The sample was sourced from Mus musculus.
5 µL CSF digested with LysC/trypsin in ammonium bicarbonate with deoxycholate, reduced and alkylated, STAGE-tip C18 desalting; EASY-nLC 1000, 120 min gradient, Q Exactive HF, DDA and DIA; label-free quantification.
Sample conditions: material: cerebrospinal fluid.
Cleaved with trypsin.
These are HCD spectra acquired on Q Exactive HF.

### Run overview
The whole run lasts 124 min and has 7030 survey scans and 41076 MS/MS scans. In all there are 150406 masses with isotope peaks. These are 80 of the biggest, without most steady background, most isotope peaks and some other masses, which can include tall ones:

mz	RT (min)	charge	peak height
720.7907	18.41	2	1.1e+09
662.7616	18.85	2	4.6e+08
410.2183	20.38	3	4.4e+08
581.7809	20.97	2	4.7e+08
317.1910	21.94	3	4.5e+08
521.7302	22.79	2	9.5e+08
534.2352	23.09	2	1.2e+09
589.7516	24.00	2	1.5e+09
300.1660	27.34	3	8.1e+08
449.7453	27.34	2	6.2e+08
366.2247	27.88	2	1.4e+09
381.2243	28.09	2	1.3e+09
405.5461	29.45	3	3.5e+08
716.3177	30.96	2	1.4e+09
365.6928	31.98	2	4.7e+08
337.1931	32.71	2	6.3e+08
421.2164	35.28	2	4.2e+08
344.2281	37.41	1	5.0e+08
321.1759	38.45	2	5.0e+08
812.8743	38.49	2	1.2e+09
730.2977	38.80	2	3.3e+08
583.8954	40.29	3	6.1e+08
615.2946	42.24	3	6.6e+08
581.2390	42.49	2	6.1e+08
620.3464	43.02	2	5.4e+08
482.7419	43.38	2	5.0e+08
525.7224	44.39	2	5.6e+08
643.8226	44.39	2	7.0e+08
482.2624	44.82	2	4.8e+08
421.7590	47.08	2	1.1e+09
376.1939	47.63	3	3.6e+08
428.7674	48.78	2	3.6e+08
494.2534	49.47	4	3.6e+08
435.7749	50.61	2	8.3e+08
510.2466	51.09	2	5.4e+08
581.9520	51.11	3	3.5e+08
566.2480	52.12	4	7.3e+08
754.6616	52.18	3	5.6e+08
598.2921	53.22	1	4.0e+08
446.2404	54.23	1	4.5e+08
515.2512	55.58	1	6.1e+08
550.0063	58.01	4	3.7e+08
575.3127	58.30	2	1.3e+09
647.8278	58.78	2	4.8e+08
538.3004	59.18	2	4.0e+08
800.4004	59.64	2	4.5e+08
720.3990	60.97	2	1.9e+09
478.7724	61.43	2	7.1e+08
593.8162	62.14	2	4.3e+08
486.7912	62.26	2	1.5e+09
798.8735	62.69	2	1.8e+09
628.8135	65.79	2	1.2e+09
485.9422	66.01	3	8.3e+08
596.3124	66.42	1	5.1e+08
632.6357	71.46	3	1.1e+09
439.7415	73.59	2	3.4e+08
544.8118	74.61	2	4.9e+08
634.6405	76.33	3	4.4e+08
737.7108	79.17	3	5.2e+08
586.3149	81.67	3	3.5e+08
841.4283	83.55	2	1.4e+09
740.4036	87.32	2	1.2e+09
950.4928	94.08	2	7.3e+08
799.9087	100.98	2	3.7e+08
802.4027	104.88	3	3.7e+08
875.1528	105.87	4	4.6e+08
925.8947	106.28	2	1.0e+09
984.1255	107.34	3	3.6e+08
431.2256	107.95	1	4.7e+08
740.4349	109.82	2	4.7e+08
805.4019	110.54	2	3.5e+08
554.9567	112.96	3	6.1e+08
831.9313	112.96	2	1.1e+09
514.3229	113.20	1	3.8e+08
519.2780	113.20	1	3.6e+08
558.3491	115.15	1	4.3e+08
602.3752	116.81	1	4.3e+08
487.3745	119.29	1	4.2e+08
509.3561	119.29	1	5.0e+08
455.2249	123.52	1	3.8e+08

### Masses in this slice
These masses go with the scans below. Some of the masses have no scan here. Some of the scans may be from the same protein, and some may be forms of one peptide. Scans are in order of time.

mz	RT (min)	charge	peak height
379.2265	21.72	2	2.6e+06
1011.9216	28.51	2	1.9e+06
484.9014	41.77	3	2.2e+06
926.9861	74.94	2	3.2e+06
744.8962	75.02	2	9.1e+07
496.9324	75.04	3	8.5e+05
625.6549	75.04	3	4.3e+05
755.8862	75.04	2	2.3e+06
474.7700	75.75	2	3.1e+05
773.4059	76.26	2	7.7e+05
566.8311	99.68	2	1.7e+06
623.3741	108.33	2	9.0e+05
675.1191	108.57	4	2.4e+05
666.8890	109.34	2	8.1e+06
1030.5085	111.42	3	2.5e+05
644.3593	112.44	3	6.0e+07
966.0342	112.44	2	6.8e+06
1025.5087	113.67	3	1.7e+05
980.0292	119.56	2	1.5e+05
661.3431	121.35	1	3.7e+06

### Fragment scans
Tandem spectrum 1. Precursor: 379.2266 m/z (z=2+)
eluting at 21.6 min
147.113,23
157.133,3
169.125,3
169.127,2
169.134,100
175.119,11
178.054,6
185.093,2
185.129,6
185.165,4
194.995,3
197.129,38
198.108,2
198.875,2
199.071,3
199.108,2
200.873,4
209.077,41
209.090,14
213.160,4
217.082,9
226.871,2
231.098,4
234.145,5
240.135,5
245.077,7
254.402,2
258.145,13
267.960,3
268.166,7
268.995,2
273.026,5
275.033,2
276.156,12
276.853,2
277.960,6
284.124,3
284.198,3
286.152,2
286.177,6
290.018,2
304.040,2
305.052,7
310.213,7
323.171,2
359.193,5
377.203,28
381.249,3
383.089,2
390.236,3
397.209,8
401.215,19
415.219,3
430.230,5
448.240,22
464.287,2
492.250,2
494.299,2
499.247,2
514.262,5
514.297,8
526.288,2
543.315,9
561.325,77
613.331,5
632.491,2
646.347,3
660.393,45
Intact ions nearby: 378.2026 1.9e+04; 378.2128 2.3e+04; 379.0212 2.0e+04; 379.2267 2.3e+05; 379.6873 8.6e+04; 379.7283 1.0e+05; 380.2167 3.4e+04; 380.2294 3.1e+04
Interpretation: PVLATEK
P(correct): 0.99
Could also be: none close
Source protein: Angiotensinogen (Agt, P11859)
Fragment ions: 147.11 = y1+ | 157.13 = int LA-CO | 169.13 = a2+ | 185.13 = int LA | 185.17 = int VL-CO | 197.13 = b2+ | 213.16 = int VL | 231.10 = int TE | 258.15 = y2-H2O+ | 268.17 = int LAT-H2O | 276.16 = y2+ | 284.20 = int VLA | 286.18 = int LAT | 310.21 = b3+ | 359.19 = y3-H2O+ | 377.20 = y3+ | 381.25 = b4+ | 415.22 = int LATE | 430.23 = y4-H2O+ | 448.24 = y4+ | 464.29 = b5-H2O+ | 543.32 = y5-H2O+ | 561.33 = y5+ | 660.39 = y6+

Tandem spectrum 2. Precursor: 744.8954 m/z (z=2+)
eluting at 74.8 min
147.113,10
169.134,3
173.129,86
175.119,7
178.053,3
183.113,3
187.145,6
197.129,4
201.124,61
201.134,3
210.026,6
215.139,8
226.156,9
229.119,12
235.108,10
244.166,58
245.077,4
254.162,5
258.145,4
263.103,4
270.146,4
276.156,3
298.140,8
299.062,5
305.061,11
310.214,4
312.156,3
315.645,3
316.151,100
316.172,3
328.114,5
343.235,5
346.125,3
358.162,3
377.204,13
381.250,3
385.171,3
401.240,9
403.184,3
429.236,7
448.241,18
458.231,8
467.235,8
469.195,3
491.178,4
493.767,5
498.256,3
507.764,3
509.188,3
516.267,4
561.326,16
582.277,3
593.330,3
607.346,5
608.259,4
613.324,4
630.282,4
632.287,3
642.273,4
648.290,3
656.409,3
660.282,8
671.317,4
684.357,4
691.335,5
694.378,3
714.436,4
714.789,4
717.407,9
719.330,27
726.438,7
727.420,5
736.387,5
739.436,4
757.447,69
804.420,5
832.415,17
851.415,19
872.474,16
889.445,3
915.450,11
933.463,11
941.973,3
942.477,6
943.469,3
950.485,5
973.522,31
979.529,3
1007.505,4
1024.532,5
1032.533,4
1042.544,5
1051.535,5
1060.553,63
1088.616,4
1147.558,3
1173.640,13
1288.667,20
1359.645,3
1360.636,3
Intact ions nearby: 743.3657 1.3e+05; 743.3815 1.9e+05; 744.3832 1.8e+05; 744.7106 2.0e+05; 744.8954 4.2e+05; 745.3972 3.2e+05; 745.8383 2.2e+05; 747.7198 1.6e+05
Against scan 1, this peptide measures about 731.34 Da heavier. Shared peaks include scan 1's y1+, y2+, y3+, y4+ and y5+.
Interpretation: SLDLSTDPVLATEK
P(correct): 0.99
Could also be: none close
Source protein: Angiotensinogen (Agt, P11859)
Fragment ions: 147.11 = y1+ | 169.13 = int PV-CO | 173.13 = a2+ | 183.11 = b2-H2O+ | 197.13 = int PV | 201.12 = b2+ | 229.12 = int LD | 258.15 = y2-H2O+ | 276.16 = y2+ | 298.14 = b3-H2O+ | 310.21 = int PVL | 312.16 = int DPV | 316.15 = b3+ | 377.20 = y3+ | 381.25 = int PVLA | 401.24 = a4+ | 429.24 = b4+ | 448.24 = y4+ | 498.26 = b5-H2O+ | 516.27 = b5+ | 561.33 = y5+ | 736.39 = prec-NH3++ | 739.44 = y7-H2O+ | 757.45 = y7+ | 872.47 = y8+ | 973.52 = y9+ | 1042.54 = y10-H2O+ | 1060.55 = y10+ | 1173.64 = y11+ | 1288.67 = y12+

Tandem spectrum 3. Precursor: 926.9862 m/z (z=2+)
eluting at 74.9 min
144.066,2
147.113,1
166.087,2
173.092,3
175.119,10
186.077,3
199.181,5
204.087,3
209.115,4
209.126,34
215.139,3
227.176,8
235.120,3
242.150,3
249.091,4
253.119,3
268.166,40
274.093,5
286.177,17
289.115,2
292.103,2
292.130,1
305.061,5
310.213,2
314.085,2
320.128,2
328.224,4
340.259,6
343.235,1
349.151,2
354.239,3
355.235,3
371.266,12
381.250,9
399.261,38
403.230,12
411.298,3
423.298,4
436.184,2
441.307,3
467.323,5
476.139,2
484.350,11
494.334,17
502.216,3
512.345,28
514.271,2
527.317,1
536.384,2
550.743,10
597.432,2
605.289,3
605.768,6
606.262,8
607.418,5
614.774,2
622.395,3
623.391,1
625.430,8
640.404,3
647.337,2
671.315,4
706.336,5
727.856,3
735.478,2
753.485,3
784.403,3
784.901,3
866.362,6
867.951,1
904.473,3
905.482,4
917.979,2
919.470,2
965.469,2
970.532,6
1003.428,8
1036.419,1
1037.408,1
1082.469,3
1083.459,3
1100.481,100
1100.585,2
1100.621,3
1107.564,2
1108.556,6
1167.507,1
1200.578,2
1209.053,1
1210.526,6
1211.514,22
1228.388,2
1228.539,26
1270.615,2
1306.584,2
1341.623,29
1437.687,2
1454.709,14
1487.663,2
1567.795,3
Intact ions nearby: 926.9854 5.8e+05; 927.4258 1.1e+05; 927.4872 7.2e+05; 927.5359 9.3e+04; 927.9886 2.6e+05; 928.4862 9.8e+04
Interpretation: ATLLLIQPHC[Carbamidomethyl]TSDLDR
P(correct): 0.99
Could also be: none close
Source protein: Angiotensinogen (Agt, P11859)
Fragment ions: 173.09 = b2+ | 175.12 = y1+ | 199.18 = int LL-CO | 215.14 = int TL | 227.18 = int LL | 235.12 = int PH | 242.15 = int IQ | 268.17 = b3-H2O+ | 286.18 = b3+ | 310.21 = int TLL-H2O | 328.22 = int TLL | 340.26 = int LLL | 355.24 = int LIQ | 371.27 = a4+ | 381.25 = b4-H2O+ | 399.26 = b4+ | 403.23 = y3+ | 441.31 = int TLLL | 484.35 = a5+ | 494.33 = b5-H2O+ | 502.22 = y8++ | 512.35 = b5+ | 550.74 = y9++ | 597.43 = a6+ | 605.29 = y5+ | 605.77 = y10-H2O++ | 606.26 = y10-NH3++ | 607.42 = b6-H2O+ | 614.77 = y10++ | 625.43 = b6+ | 671.32 = y11++ | 706.34 = y6+ | 727.86 = y12++ | 735.48 = b7-H2O+ | 753.49 = b7+ | 784.40 = y13++ | 784.90 = y13++ M+1 | 866.36 = y7+ | 917.98 = prec-H2O++ | 1003.43 = y8+ | 1082.47 = y9-H2O+ | 1083.46 = y9-NH3+ | 1100.48 = y9+ | 1210.53 = y10-H2O+ | 1211.51 = y10-NH3+ | 1228.54 = y10+ | 1341.62 = y11+ | 1437.69 = y12-NH3+ | 1454.71 = y12+ | 1567.80 = y13+

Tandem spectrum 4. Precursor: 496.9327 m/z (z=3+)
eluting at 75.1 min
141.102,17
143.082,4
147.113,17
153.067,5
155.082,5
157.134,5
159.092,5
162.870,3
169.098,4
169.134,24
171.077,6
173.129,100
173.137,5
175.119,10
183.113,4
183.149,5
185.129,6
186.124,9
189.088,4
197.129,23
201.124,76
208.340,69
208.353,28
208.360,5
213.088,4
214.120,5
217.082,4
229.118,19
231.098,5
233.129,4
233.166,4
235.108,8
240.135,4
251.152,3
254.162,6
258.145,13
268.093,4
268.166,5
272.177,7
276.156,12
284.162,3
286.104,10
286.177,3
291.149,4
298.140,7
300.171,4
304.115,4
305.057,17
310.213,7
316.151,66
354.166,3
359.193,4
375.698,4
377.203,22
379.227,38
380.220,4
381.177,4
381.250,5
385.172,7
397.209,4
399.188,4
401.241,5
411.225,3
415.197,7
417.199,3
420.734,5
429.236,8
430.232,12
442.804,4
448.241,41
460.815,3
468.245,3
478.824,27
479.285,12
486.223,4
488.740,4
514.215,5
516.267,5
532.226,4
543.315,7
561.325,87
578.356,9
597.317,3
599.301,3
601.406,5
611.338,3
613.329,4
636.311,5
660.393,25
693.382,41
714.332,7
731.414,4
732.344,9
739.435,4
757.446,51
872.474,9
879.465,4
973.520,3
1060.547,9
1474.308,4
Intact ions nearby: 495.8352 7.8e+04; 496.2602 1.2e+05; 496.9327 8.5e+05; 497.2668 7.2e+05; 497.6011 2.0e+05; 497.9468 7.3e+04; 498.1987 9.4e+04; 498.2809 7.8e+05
The same neutral mass as scan 2, at another charge and at about the same time. Recurring here: that scan's y2+, y3+, y4+, y5+, y7+, y8+, y9+ and y10+.
Interpretation: SLDLSTDPVLATEK
P(correct): 0.99
Could also be: none close
Source protein: Angiotensinogen (Agt, P11859)
Fragment ions: 147.11 = y1+ | 157.13 = int LA-CO | 169.13 = int PV-CO | 171.08 = int ST-H2O | 173.13 = a2+ | 183.11 = b2-H2O+ | 185.13 = int LA | 189.09 = int ST | 197.13 = int PV | 201.12 = b2+ | 213.09 = int DP | 217.08 = int TD | 229.12 = int LD | 231.10 = int TE | 258.15 = y2-H2O+ | 268.17 = int LAT-H2O | 276.16 = y2+ | 286.10 = int STD-H2O | 286.18 = int LAT | 298.14 = b3-H2O+ | 304.12 = int STD | 310.21 = int PVL | 316.15 = b3+ | 359.19 = y3-H2O+ | 377.20 = y3+ | 379.23 = y7++ | 381.25 = int PVLA | 401.24 = a4+ | 411.23 = b4-H2O+ | 417.20 = int DLST | 429.24 = b4+ | 430.23 = y4-H2O+ | 448.24 = y4+ | 516.27 = b5+ | 543.32 = y5-H2O+ | 561.33 = y5+ | 599.30 = b6-H2O+ | 611.34 = int PVLATE | 660.39 = y6+ | 714.33 = b7-H2O+ | 732.34 = b7+ | 739.44 = y7-H2O+ | 757.45 = y7+ | 872.47 = y8+ | 973.52 = y9+ | 1060.55 = y10+

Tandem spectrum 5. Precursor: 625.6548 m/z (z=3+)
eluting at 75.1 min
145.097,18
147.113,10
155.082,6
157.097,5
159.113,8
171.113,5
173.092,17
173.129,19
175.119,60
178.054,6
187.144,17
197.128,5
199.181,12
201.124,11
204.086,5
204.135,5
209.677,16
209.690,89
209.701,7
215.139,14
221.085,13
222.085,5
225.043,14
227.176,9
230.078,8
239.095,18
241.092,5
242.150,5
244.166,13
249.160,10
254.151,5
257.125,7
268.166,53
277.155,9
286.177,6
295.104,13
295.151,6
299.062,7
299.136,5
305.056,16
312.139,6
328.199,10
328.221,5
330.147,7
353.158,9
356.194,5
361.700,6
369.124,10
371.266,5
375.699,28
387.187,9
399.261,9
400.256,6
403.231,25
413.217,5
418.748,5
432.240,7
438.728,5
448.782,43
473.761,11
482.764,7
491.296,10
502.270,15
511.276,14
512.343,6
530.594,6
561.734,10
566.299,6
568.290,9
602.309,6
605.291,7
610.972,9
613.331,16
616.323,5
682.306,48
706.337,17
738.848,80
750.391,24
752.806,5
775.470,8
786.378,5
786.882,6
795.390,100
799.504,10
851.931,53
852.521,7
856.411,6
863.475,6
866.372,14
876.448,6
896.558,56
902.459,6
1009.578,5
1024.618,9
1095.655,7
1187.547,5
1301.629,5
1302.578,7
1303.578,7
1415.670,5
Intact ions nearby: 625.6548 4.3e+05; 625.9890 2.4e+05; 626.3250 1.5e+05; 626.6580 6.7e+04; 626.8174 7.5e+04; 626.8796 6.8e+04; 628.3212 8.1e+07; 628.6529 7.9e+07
Interpretation: unknown

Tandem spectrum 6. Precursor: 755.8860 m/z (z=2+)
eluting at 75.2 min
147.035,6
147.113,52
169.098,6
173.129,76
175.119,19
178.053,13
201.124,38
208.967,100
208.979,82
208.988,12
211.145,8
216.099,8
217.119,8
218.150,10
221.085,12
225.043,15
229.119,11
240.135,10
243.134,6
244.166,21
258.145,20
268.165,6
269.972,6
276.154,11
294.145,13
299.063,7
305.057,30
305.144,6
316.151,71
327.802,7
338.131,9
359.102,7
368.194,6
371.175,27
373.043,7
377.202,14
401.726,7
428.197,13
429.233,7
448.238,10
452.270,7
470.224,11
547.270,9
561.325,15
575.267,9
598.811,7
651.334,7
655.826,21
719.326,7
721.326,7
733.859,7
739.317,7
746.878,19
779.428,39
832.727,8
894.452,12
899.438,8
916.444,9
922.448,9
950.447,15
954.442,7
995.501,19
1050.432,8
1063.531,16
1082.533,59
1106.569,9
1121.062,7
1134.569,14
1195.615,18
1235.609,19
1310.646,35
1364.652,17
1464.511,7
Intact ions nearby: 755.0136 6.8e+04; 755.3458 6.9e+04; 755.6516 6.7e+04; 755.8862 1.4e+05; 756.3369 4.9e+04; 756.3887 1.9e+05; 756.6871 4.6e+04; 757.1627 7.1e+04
Against scan 4, this peptide measures about 21.98 Da heavier. Recurring here: that scan's b2+, b3+, b4+, y1+, y2+, y3+, y4+ and y5+. Moved by the same mass: that scan's y8+ to 894.45, y9+ to 995.50, y10+ to 1082.53.
Interpretation: SLDLSTDPVLATEK with a sodium ion in place of a proton (+21.982 Da); the site is not settled
P(correct): 0.90
Could also be: none close
Source protein: Angiotensinogen (Agt, P11859)
Fragment ions: 147.11 = y1+ | 173.13 = a2+ | 201.12 = b2+ | 229.12 = int LD | 258.15 = y2-H2O+ | 276.15 = y2+ | 316.15 = b3+ | 377.20 = y3+ | 429.23 = b4+ | 448.24 = y4+ | 561.33 = y5+ | 655.83 = y12++ | 746.88 = prec-H2O++ | 894.45 = y8+ | 922.45 = a9+ | 950.45 = b9+ | 995.50 = y9+ | 1063.53 = b10+ | 1082.53 = y10+ | 1106.57 = a11+ | 1134.57 = b11+ | 1195.62 = y11+ | 1235.61 = b12+ | 1310.65 = y12+ | 1364.65 = b13+

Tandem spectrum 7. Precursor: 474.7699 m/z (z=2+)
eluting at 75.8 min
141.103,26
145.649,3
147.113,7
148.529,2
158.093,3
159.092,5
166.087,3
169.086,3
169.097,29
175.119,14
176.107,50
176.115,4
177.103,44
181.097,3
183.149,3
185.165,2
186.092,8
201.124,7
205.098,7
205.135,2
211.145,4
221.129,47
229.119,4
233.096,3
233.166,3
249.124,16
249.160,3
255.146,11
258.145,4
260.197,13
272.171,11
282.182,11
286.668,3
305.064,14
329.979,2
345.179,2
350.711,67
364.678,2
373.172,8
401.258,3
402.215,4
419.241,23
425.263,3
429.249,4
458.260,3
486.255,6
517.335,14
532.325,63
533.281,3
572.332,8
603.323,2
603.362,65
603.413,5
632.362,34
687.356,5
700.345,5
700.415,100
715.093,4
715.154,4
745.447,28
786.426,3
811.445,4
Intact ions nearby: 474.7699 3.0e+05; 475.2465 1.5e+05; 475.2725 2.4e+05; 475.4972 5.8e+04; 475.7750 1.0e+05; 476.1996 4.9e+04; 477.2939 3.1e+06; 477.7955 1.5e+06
Interpretation: FTPALFPR
P(correct): 0.99
Could also be: none close
Source protein: Angiotensinogen (Agt, P11859)
Fragment ions: 141.10 = int PA-CO | 158.09 = y1-NH3+ | 169.10 = int PA | 175.12 = y1+ | 221.13 = a2+ | 249.12 = b2+ | 255.15 = y2-NH3+ | 272.17 = y2+ | 282.18 = int PAL | 350.71 = y6++ | 402.22 = y3-NH3+ | 419.24 = y3+ | 429.25 = int PALF | 532.33 = y4+ | 603.36 = y5+ | 700.42 = y6+

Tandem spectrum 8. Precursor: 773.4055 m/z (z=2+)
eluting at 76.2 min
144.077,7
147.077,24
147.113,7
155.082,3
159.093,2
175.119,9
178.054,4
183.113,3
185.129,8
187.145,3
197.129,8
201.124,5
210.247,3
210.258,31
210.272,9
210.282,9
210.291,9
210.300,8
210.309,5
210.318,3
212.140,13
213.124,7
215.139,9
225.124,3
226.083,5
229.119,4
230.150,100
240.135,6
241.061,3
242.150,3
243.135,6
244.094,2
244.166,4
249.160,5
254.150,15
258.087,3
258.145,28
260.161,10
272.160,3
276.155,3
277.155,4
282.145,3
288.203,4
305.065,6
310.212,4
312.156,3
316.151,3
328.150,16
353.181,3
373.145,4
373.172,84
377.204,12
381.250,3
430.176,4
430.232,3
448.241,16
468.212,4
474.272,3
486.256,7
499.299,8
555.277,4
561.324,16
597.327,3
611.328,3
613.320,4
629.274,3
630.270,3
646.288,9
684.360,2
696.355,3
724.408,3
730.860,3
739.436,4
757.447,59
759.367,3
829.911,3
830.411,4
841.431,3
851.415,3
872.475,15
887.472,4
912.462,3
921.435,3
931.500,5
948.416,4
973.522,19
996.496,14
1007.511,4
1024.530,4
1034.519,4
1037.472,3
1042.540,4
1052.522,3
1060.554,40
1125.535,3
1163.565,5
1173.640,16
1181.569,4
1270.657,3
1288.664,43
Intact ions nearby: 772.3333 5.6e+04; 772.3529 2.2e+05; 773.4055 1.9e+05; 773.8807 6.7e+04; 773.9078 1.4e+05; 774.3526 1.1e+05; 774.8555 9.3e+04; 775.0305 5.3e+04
Compared with scan 4, this peptide measures about 57.02 Da heavier. Shared peaks include that scan's y2+, y3+, y4+, y5+, y7+, y8+, y9+ and y10+. Moved by the same mass: scan 4's b2+ to 258.15, b3+ to 373.17, b4+ to 486.26.
Interpretation: [Carbamidomethyl]-SLDLSTDPVLATEK
P(correct): 0.70
Could also be: none close
Source protein: Angiotensinogen (Agt, P11859), if the peptide is right
Fragment ions: 147.11 = y1+ | 183.11 = int LS-H2O | 185.13 = int LA | 197.13 = int PV | 201.12 = int LS | 229.12 = int LD | 230.15 = a2+ | 240.14 = b2-H2O+ | 258.15 = b2+ | 276.16 = y2+ | 310.21 = int PVL | 312.16 = int DPV | 316.15 = int DLS | 373.17 = b3+ | 377.20 = y3+ | 381.25 = int PVLA | 430.23 = y4-H2O+ | 448.24 = y4+ | 486.26 = b4+ | 555.28 = b5-H2O+ | 561.32 = y5+ | 739.44 = y7-H2O+ | 757.45 = y7+ | 872.48 = y8+ | 973.52 = y9+ | 1042.54 = y10-H2O+ | 1060.55 = y10+ | 1173.64 = y11+ | 1270.66 = b12+ | 1288.66 = y12+

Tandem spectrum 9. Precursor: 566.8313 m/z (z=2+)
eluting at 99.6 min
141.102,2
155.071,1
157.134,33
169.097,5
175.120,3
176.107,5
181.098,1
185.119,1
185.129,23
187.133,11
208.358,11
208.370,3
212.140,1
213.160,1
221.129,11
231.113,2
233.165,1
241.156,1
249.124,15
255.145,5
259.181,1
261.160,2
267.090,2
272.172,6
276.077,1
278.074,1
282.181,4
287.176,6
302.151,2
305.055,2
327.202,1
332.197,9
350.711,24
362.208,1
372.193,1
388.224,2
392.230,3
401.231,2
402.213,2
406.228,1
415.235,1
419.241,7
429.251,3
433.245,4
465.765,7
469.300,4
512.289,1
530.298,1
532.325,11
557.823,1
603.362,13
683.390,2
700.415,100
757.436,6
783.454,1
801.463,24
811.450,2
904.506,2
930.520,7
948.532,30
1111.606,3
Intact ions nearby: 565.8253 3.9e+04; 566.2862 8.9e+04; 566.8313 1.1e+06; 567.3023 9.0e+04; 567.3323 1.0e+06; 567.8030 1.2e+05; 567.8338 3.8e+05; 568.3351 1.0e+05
Compared with scan 7, this peptide measures about 184.12 Da heavier. Shared peaks include scan 7's y1+, y2+, y3+, y4+, y5+, y6+ and y6++. Shifted by that mass: scan 7's b2+ to 433.25 (b4+ here).
Interpretation: ALFTPALFPR
P(correct): 0.99
Could also be: none close
Source protein: Angiotensinogen (Agt, P11859)
Fragment ions: 141.10 = int PA-CO | 157.13 = a2+ | 169.10 = int PA | 175.12 = y1+ | 185.13 = b2+ | 221.13 = int FT-CO | 231.11 = int FT-H2O | 233.17 = int LF-CO | 249.12 = int FT | 255.15 = y2-NH3+ | 261.16 = int LF | 272.17 = y2+ | 282.18 = int PAL | 332.20 = b3+ | 350.71 = y6++ | 362.21 = int LFT | 392.23 = y7-H2O++ | 401.23 = y7++ | 402.21 = y3-NH3+ | 415.24 = b4-H2O+ | 419.24 = y3+ | 429.25 = int PALF | 433.25 = b4+ | 465.77 = y8-H2O++ | 512.29 = b5-H2O+ | 530.30 = b5+ | 532.33 = y4+ | 557.82 = prec-H2O++ | 603.36 = y5+ | 683.39 = y6-NH3+ | 700.42 = y6+ | 783.45 = y7-H2O+ | 801.46 = y7+ | 930.52 = y8-H2O+ | 948.53 = y8+

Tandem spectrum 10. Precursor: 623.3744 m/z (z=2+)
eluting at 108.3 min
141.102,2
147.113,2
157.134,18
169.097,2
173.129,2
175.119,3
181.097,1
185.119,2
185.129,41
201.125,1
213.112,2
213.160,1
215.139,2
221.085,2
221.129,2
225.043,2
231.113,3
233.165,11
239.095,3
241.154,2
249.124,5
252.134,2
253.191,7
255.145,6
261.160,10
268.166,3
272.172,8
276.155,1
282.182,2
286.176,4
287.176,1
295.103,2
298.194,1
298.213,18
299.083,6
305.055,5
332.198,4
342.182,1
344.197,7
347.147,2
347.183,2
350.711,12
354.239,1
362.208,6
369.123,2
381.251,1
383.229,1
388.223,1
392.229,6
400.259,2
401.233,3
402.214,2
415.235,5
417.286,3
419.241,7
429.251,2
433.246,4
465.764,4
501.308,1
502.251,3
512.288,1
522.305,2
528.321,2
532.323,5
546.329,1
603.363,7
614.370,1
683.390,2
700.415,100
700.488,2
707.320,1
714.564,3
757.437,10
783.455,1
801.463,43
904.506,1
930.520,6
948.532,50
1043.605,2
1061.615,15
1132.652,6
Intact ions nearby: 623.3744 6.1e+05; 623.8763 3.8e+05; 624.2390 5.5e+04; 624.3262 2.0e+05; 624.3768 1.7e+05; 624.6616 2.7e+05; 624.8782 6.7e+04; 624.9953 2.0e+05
Compared with scan 9, the neutral mass is about 113.09 Da heavier. Recurring here: that scan's y3+, y4+, y5+, y6+, y6++, y7+, y7++ and y8+. Shifted by that mass: scan 9's b2+ to 298.21 (b3+ here), b4+ to 546.33 (b5+ here).
Interpretation: LALFTPALFPR
P(correct): 0.99
Could also be: none close
Source protein: Angiotensinogen (Agt, P11859)
Fragment ions: 141.10 = int PA-CO | 157.13 = a2+ | 169.10 = int PA | 175.12 = y1+ | 185.13 = b2+ | 221.13 = int FT-CO | 231.11 = int FT-H2O | 233.17 = int LF-CO | 249.12 = int FT | 255.15 = y2-NH3+ | 261.16 = int LF | 272.17 = y2+ | 282.18 = int PAL | 298.21 = b3+ | 332.20 = int ALF | 344.20 = int LFT-H2O | 350.71 = y6++ | 362.21 = int LFT | 383.23 = int TPAL | 392.23 = y7-H2O++ | 401.23 = y7++ | 402.21 = y3-NH3+ | 419.24 = y3+ | 429.25 = int PALF | 433.25 = int ALFT | 465.76 = y8-H2O++ | 522.31 = y9-H2O++ | 528.32 = b5-H2O+ | 532.32 = y4+ | 546.33 = b5+ | 603.36 = y5+ | 614.37 = prec-H2O++ | 683.39 = y6-NH3+ | 700.42 = y6+ | 783.46 = y7-H2O+ | 801.46 = y7+ | 930.52 = y8-H2O+ | 948.53 = y8+ | 1043.61 = y9-H2O+ | 1061.62 = y9+ | 1132.65 = y10+

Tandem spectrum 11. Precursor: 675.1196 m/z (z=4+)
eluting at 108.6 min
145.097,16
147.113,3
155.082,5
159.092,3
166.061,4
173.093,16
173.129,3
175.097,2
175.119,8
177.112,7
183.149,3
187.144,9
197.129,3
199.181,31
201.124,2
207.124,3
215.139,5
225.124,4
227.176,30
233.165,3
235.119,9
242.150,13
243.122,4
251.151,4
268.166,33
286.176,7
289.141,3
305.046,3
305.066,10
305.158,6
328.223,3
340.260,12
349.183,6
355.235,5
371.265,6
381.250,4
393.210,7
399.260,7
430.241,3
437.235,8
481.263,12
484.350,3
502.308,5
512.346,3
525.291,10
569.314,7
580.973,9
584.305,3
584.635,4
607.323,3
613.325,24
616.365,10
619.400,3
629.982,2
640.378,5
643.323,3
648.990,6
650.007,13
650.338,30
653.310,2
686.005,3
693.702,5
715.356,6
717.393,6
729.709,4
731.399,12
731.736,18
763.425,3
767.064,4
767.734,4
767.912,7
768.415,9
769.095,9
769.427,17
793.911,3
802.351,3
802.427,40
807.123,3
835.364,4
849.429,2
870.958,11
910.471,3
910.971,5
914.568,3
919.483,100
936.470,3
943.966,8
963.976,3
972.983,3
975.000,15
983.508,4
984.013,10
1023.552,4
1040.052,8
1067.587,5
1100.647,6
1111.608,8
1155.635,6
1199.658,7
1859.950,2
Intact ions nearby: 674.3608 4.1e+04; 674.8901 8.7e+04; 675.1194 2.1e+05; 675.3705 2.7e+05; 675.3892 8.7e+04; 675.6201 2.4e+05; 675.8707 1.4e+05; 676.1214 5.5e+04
Interpretation: ATLLLIQP[Oxidation]HC[Carbamidomethyl]TSDLDRVEALIFR
P(correct): 0.45
Could also be: ATLLLIQPH[Oxidation]C[Carbamidomethyl]TSDLDRVEALIFR (0.25)
Same sequence; the site is what is uncertain.
Source protein: Angiotensinogen (Agt, P11859), if the peptide is right
Fragment ions (top candidate): 145.10 = a2+ | 155.08 = b2-H2O+ | 173.09 = b2+ | 175.12 = y1+ | 268.17 = b3-H2O+ | 286.18 = b3+ | 305.16 = y2-NH3+ | 328.22 = int TLL | 340.26 = int LLL | 355.24 = int LIQ | 371.27 = a4+ | 381.25 = b4-H2O+ | 399.26 = b4+ | 484.35 = a5+ | 502.31 = b9++ | 512.35 = b5+ | 616.37 = y10++ | 619.40 = y5+ | 648.99 = y16+++ | 693.70 = b18+++ | 717.39 = y12++ | 731.40 = y6-NH3+ | 767.06 = y19+++ | 767.91 = y13++ | 768.42 = y13++ M+1 | 963.98 = y16-H2O++ | 972.98 = y16++

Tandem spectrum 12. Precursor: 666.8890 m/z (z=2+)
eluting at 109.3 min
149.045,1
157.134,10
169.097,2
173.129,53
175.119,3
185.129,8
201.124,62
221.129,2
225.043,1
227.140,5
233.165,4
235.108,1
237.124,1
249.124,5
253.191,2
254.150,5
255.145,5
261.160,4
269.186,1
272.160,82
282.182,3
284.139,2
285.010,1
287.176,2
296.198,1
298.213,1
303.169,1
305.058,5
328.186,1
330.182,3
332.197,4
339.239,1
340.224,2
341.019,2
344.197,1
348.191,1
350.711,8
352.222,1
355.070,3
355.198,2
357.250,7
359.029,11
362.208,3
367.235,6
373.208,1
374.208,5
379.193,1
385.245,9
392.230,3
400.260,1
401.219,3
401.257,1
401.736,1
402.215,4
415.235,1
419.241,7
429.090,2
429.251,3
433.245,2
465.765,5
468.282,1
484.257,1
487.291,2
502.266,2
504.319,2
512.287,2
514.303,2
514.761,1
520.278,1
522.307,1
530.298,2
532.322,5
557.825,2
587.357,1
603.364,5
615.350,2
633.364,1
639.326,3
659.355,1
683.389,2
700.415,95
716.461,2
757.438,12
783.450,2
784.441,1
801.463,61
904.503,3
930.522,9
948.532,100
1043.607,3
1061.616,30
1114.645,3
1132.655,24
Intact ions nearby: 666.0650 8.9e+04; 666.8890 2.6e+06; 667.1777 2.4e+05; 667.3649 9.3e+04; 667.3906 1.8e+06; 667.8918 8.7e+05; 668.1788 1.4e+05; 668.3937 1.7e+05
Relative to scan 10, this peptide measures about 87.03 Da heavier. The peaks in common include that scan's y1+, y3+, y5+, y6+, y6++, y8+ and y10+. Moved by the same mass: that scan's b2+ to 272.16 (b3+ here), b3+ to 385.25 (b4+ here), b5+ to 633.36 (b6+ here).
Interpretation: SLALFTPALFPR
P(correct): 0.99
Could also be: none close
Source protein: Angiotensinogen (Agt, P11859)
Fragment ions: 157.13 = int LA-CO | 169.10 = int PA | 173.13 = a2+ | 175.12 = y1+ | 185.13 = int LA | 201.12 = b2+ | 221.13 = int FT-CO | 233.17 = int LF-CO | 249.12 = int FT | 254.15 = b3-H2O+ | 255.15 = y2-NH3+ | 261.16 = int LF | 272.16 = b3+ | 282.18 = int PAL | 298.21 = int LAL | 332.20 = int ALF | 344.20 = int LFT-H2O | 350.71 = y6++ | 357.25 = a4+ | 362.21 = int LFT | 367.24 = b4-H2O+ | 385.25 = b4+ | 392.23 = y7-H2O++ | 402.22 = y3-NH3+ | 419.24 = y3+ | 429.25 = int PALF | 433.25 = int ALFT | 465.77 = y8-H2O++ | 514.30 = b5-H2O+ | 522.31 = y9-H2O++ | 557.83 = y10-H2O++ | 603.36 = y5+ | 615.35 = b6-H2O+ | 633.36 = b6+ | 683.39 = y6-NH3+ | 700.42 = y6+ | 784.44 = y7-NH3+ | 930.52 = y8-H2O+ | 948.53 = y8+ | 1114.65 = y10-H2O+ | 1132.66 = y10+

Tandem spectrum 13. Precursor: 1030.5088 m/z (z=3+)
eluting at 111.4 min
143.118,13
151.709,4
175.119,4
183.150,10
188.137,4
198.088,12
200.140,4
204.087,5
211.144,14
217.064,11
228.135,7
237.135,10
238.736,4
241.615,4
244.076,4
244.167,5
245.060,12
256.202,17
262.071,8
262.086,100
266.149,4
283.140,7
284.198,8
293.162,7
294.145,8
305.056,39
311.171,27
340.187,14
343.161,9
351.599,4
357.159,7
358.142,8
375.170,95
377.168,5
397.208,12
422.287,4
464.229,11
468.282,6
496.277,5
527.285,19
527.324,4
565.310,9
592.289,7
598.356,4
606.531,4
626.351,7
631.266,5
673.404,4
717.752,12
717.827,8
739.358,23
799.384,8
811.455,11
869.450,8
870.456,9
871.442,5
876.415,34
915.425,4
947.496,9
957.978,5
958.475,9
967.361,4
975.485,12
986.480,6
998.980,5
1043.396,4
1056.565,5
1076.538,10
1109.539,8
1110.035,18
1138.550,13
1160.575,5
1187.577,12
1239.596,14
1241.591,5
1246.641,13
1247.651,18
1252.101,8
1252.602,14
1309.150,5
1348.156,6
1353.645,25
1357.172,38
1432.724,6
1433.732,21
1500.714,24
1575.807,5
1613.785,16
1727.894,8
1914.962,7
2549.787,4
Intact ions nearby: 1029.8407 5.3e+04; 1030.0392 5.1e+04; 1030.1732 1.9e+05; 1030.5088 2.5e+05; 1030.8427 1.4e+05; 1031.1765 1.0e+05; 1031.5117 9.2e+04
Interpretation: M[Oxidation]NLPLEGVSTDSTLLFNTYVHFQGTMR with an M+2 precursor
P(correct): 0.99
Could also be: none close
Source protein: Angiotensinogen (Agt, P11859)
Fragment ions: 175.12 = y1+ | 183.15 = int LP-CO | 198.09 = b2-CH4SO+ | 200.14 = int NL-CO | 211.14 = int LP | 228.14 = int NL | 237.14 = int VH | 244.08 = b2-H2O+ | 245.06 = b2-NH3+ | 262.09 = b2+ | 311.17 = b3-CH4SO+ | 340.19 = int PLE | 357.16 = b3-H2O+ | 358.14 = b3-NH3+ | 375.17 = b3+ | 397.21 = int PLEG | 464.23 = y4+ | 496.28 = int PLEGV | 592.29 = y5+ | 739.36 = y6+ | 876.42 = y7+ | 957.98 = y16++ | 958.48 = y16++ M+1 | 975.49 = y8+ | 1109.54 = y19++ | 1110.04 = y19++ M+1 | 1138.55 = y9+ | 1187.58 = y21++ | 1239.60 = y10+ | 1252.10 = y22++ | 1252.60 = y22++ M+1 | 1348.16 = y24-H2O++ | 1353.65 = y11+ | 1357.17 = y24++ | 1500.71 = y12+ | 1613.79 = y13+ | 1914.96 = y16+

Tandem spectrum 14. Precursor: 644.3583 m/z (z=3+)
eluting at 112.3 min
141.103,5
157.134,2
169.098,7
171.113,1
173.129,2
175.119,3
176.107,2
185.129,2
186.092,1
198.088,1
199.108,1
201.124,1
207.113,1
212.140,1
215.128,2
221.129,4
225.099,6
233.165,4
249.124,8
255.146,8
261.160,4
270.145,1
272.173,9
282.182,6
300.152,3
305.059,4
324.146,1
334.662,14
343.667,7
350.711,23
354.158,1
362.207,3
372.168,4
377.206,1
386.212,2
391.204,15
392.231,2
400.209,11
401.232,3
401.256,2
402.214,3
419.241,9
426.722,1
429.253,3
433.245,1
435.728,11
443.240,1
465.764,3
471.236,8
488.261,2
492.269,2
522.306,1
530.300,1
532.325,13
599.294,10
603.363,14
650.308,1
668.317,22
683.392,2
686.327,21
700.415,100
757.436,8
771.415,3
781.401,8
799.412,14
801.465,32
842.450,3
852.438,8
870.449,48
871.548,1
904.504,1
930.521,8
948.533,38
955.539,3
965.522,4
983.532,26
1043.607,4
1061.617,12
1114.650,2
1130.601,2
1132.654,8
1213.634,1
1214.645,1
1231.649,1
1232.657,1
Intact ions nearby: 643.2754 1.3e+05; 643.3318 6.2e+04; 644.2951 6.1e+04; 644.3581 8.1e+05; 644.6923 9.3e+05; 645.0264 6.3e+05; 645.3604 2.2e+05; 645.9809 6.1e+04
Compared with scan 12, the neutral mass is about 598.29 Da heavier. The peaks in common include that scan's y1+, y3+, y5+, y6+, y6++, y8+ and y10+. Shifted by that mass: that scan's b2+ to 799.41 (b7+ here), b3+ to 870.45 (b8+ here), b4+ to 983.53 (b9+ here), b6+ to 1231.65 (b11+ here).
Interpretation: HSFVQSLALFTPALFPR
P(correct): 0.99
Could also be: none close
Source protein: Angiotensinogen (Agt, P11859)
Fragment ions: 141.10 = int PA-CO | 157.13 = int LA-CO | 169.10 = int PA | 171.11 = int TP-CO | 173.13 = int SL-CO | 175.12 = y1+ | 185.13 = int LA | 199.11 = int TP | 201.12 = int SL | 221.13 = int FT-CO | 225.10 = b2+ | 233.17 = int LF-CO | 249.12 = int FT | 255.15 = y2-NH3+ | 261.16 = int LF | 270.15 = int TPA | 272.17 = y2+ | 282.18 = int PAL | 300.15 = b5++ | 334.66 = b6-H2O++ | 343.67 = b6++ | 350.71 = y6++ | 354.16 = b3-H2O+ | 362.21 = int LFT | 372.17 = b3+ | 391.20 = b7-H2O++ | 392.23 = y7-H2O++ | 400.21 = b7++ | 401.23 = y7++ | 402.21 = y3-NH3+ | 419.24 = y3+ | 426.72 = b8-H2O++ | 429.25 = int PALF | 433.25 = int ALFT | 435.73 = b8++ | 443.24 = a4+ | 465.76 = y8-H2O++ | 471.24 = b4+ | 492.27 = b9++ | 522.31 = y9-H2O++ | 532.33 = y4+ | 599.29 = b5+ | 603.36 = y5+ | 668.32 = b6-H2O+ | 683.39 = y6-NH3+ | 686.33 = b6+ | 700.42 = y6+ | 771.42 = a7+ | 781.40 = b7-H2O+ | 799.41 = b7+ | 801.47 = y7+ | 842.45 = a8+ | 852.44 = b8-H2O+ | 870.45 = b8+ | 930.52 = y8-H2O+ | 948.53 = y8+ | 955.54 = a9+ | 965.52 = b9-H2O+ | 983.53 = b9+ | 1043.61 = y9-H2O+ | 1061.62 = y9+ | 1114.65 = y10-H2O+ | 1130.60 = b10+ | 1132.65 = y10+ | 1213.63 = b11-H2O+ | 1214.65 = b11-H2O+ M+1 | 1231.65 = b11+ | 1232.66 = b11+ M+1

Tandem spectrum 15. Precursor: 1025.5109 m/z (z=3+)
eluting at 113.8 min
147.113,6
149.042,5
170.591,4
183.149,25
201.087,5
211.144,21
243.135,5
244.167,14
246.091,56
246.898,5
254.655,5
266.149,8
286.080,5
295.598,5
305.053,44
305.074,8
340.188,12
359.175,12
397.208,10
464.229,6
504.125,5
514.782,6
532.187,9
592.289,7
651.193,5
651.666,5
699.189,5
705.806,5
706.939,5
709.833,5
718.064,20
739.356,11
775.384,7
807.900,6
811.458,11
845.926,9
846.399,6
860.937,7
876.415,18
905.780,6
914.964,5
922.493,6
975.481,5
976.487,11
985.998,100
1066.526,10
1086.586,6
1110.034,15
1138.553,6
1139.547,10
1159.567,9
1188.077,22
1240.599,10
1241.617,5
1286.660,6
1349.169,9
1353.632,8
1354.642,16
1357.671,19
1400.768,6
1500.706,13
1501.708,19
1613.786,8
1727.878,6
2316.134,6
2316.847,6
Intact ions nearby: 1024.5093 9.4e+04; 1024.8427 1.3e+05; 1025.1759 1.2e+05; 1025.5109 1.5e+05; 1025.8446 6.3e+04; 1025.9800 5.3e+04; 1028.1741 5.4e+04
Interpretation: MNLPLEGVSTDSTLLFN[Deamidated]TYVHFQGTMR with an M+2 precursor
P(correct): 0.90
Could also be: none close
Source protein: Angiotensinogen (Agt, P11859)
Fragment ions: 246.09 = b2+ | 340.19 = int PLE | 359.18 = b3+ | 397.21 = int PLEG | 464.23 = y4+ | 592.29 = y5+ | 739.36 = y6+ | 807.90 = y13++ | 876.42 = y7+ | 914.96 = y15++ | 975.48 = y8+ | 976.49 = y8+ M+1 | 1066.53 = y18++ | 1110.03 = y19++ | 1138.55 = y9+ | 1139.55 = b11-H2O+ | 1159.57 = y20++ | 1188.08 = y21++ | 1349.17 = y24-NH3++ | 1354.64 = y11+ | 1357.67 = y24++ | 1501.71 = y12+ | 1727.88 = y14+ | 2316.13 = b21-H2O+

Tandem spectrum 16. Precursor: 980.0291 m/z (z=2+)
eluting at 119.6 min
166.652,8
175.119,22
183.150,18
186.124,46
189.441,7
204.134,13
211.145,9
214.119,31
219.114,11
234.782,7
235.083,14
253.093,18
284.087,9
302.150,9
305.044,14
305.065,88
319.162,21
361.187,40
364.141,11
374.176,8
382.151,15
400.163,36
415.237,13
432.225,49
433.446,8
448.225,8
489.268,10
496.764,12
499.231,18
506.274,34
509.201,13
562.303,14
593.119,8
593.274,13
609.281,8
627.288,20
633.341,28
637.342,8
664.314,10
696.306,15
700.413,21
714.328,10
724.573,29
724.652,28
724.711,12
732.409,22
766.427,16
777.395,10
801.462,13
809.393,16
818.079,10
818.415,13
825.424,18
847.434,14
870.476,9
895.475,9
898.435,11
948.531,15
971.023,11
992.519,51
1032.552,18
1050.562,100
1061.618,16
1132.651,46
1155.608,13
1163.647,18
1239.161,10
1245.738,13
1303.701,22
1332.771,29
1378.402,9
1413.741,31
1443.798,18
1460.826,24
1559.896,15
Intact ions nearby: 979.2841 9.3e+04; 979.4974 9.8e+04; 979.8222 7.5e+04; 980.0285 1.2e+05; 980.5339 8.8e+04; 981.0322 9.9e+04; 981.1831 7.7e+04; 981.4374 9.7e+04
Relative to scan 14, the neutral mass is about 27.99 Da heavier. The peaks in common include that scan's y1+, y6+, y7+, y8+, y9+ and y10+. Shifted by that mass: scan 14's b2+ to 253.09, b3+ to 400.16, b4+ to 499.23, b5+ to 627.29, b6+ to 714.33.
Interpretation: [Formyl]-HSFVQSLALFTPALFPR
P(correct): 0.70
Could also be: HS[Formyl]FVQSLALFTPALFPR (0.20)
Same sequence; the site is what is uncertain.
Source protein: Angiotensinogen (Agt, P11859)
Fragment ions (top candidate): 175.12 = y1+ | 235.08 = b2-H2O+ | 253.09 = b2+ | 382.15 = b3-H2O+ | 400.16 = b3+ | 499.23 = b4+ | 609.28 = b5-H2O+ | 627.29 = b5+ | 696.31 = b6-H2O+ | 700.41 = y6+ | 714.33 = b6+ | 801.46 = y7+ | 809.39 = b7-H2O+ | 898.44 = b8+ | 948.53 = y8+ | 971.02 = prec-H2O++ | 1061.62 = y9+ | 1132.65 = y10+ | 1245.74 = y11+ | 1332.77 = y12+ | 1443.80 = y13-NH3+ | 1460.83 = y13+ | 1559.90 = y14+

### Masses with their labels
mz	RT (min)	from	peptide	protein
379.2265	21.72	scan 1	PVLATEK	Agt
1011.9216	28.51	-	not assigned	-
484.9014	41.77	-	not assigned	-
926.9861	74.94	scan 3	ATLLLIQPHC[Carbamidomethyl]TSDLDR	Agt
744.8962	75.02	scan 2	SLDLSTDPVLATEK	Agt
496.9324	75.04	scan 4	SLDLSTDPVLATEK	Agt
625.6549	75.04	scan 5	not assigned	-
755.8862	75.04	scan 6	SLDLSTDPVLATEK, carrying a sodium ion in place of a proton (+21.982 Da) at an undetermined site	Agt
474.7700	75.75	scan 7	FTPALFPR	Agt
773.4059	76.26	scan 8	[Carbamidomethyl]-SLDLSTDPVLATEK (uncertain)	Agt, if the peptide is right
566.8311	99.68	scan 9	ALFTPALFPR	Agt
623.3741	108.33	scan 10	LALFTPALFPR	Agt
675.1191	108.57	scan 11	ATLLLIQP[Oxidation]HC[Carbamidomethyl]TSDLDRVEALIFR (only a guess)	Agt, if the peptide is right
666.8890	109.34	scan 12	SLALFTPALFPR	Agt
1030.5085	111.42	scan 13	M[Oxidation]NLPLEGVSTDSTLLFNTYVHFQGTMR with an M+2 precursor	Agt
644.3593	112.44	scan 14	HSFVQSLALFTPALFPR	Agt
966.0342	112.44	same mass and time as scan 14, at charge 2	HSFVQSLALFTPALFPR	Agt
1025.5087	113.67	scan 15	MNLPLEGVSTDSTLLFN[Deamidated]TYVHFQGTMR with an M+2 precursor	Agt
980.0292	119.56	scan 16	[Formyl]-HSFVQSLALFTPALFPR (site uncertain)	Agt
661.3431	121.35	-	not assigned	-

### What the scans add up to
- Scans 1, 2, 3, 4, 6, 7, 9, 10, 12, 13, 14, 15 and 16: 9 peptides of Angiotensinogen (Agt, P11859). These scans cover residues 211-241, 254-280 and 331-346 of its 477 residues. Scans 8 and 11 may belong here too.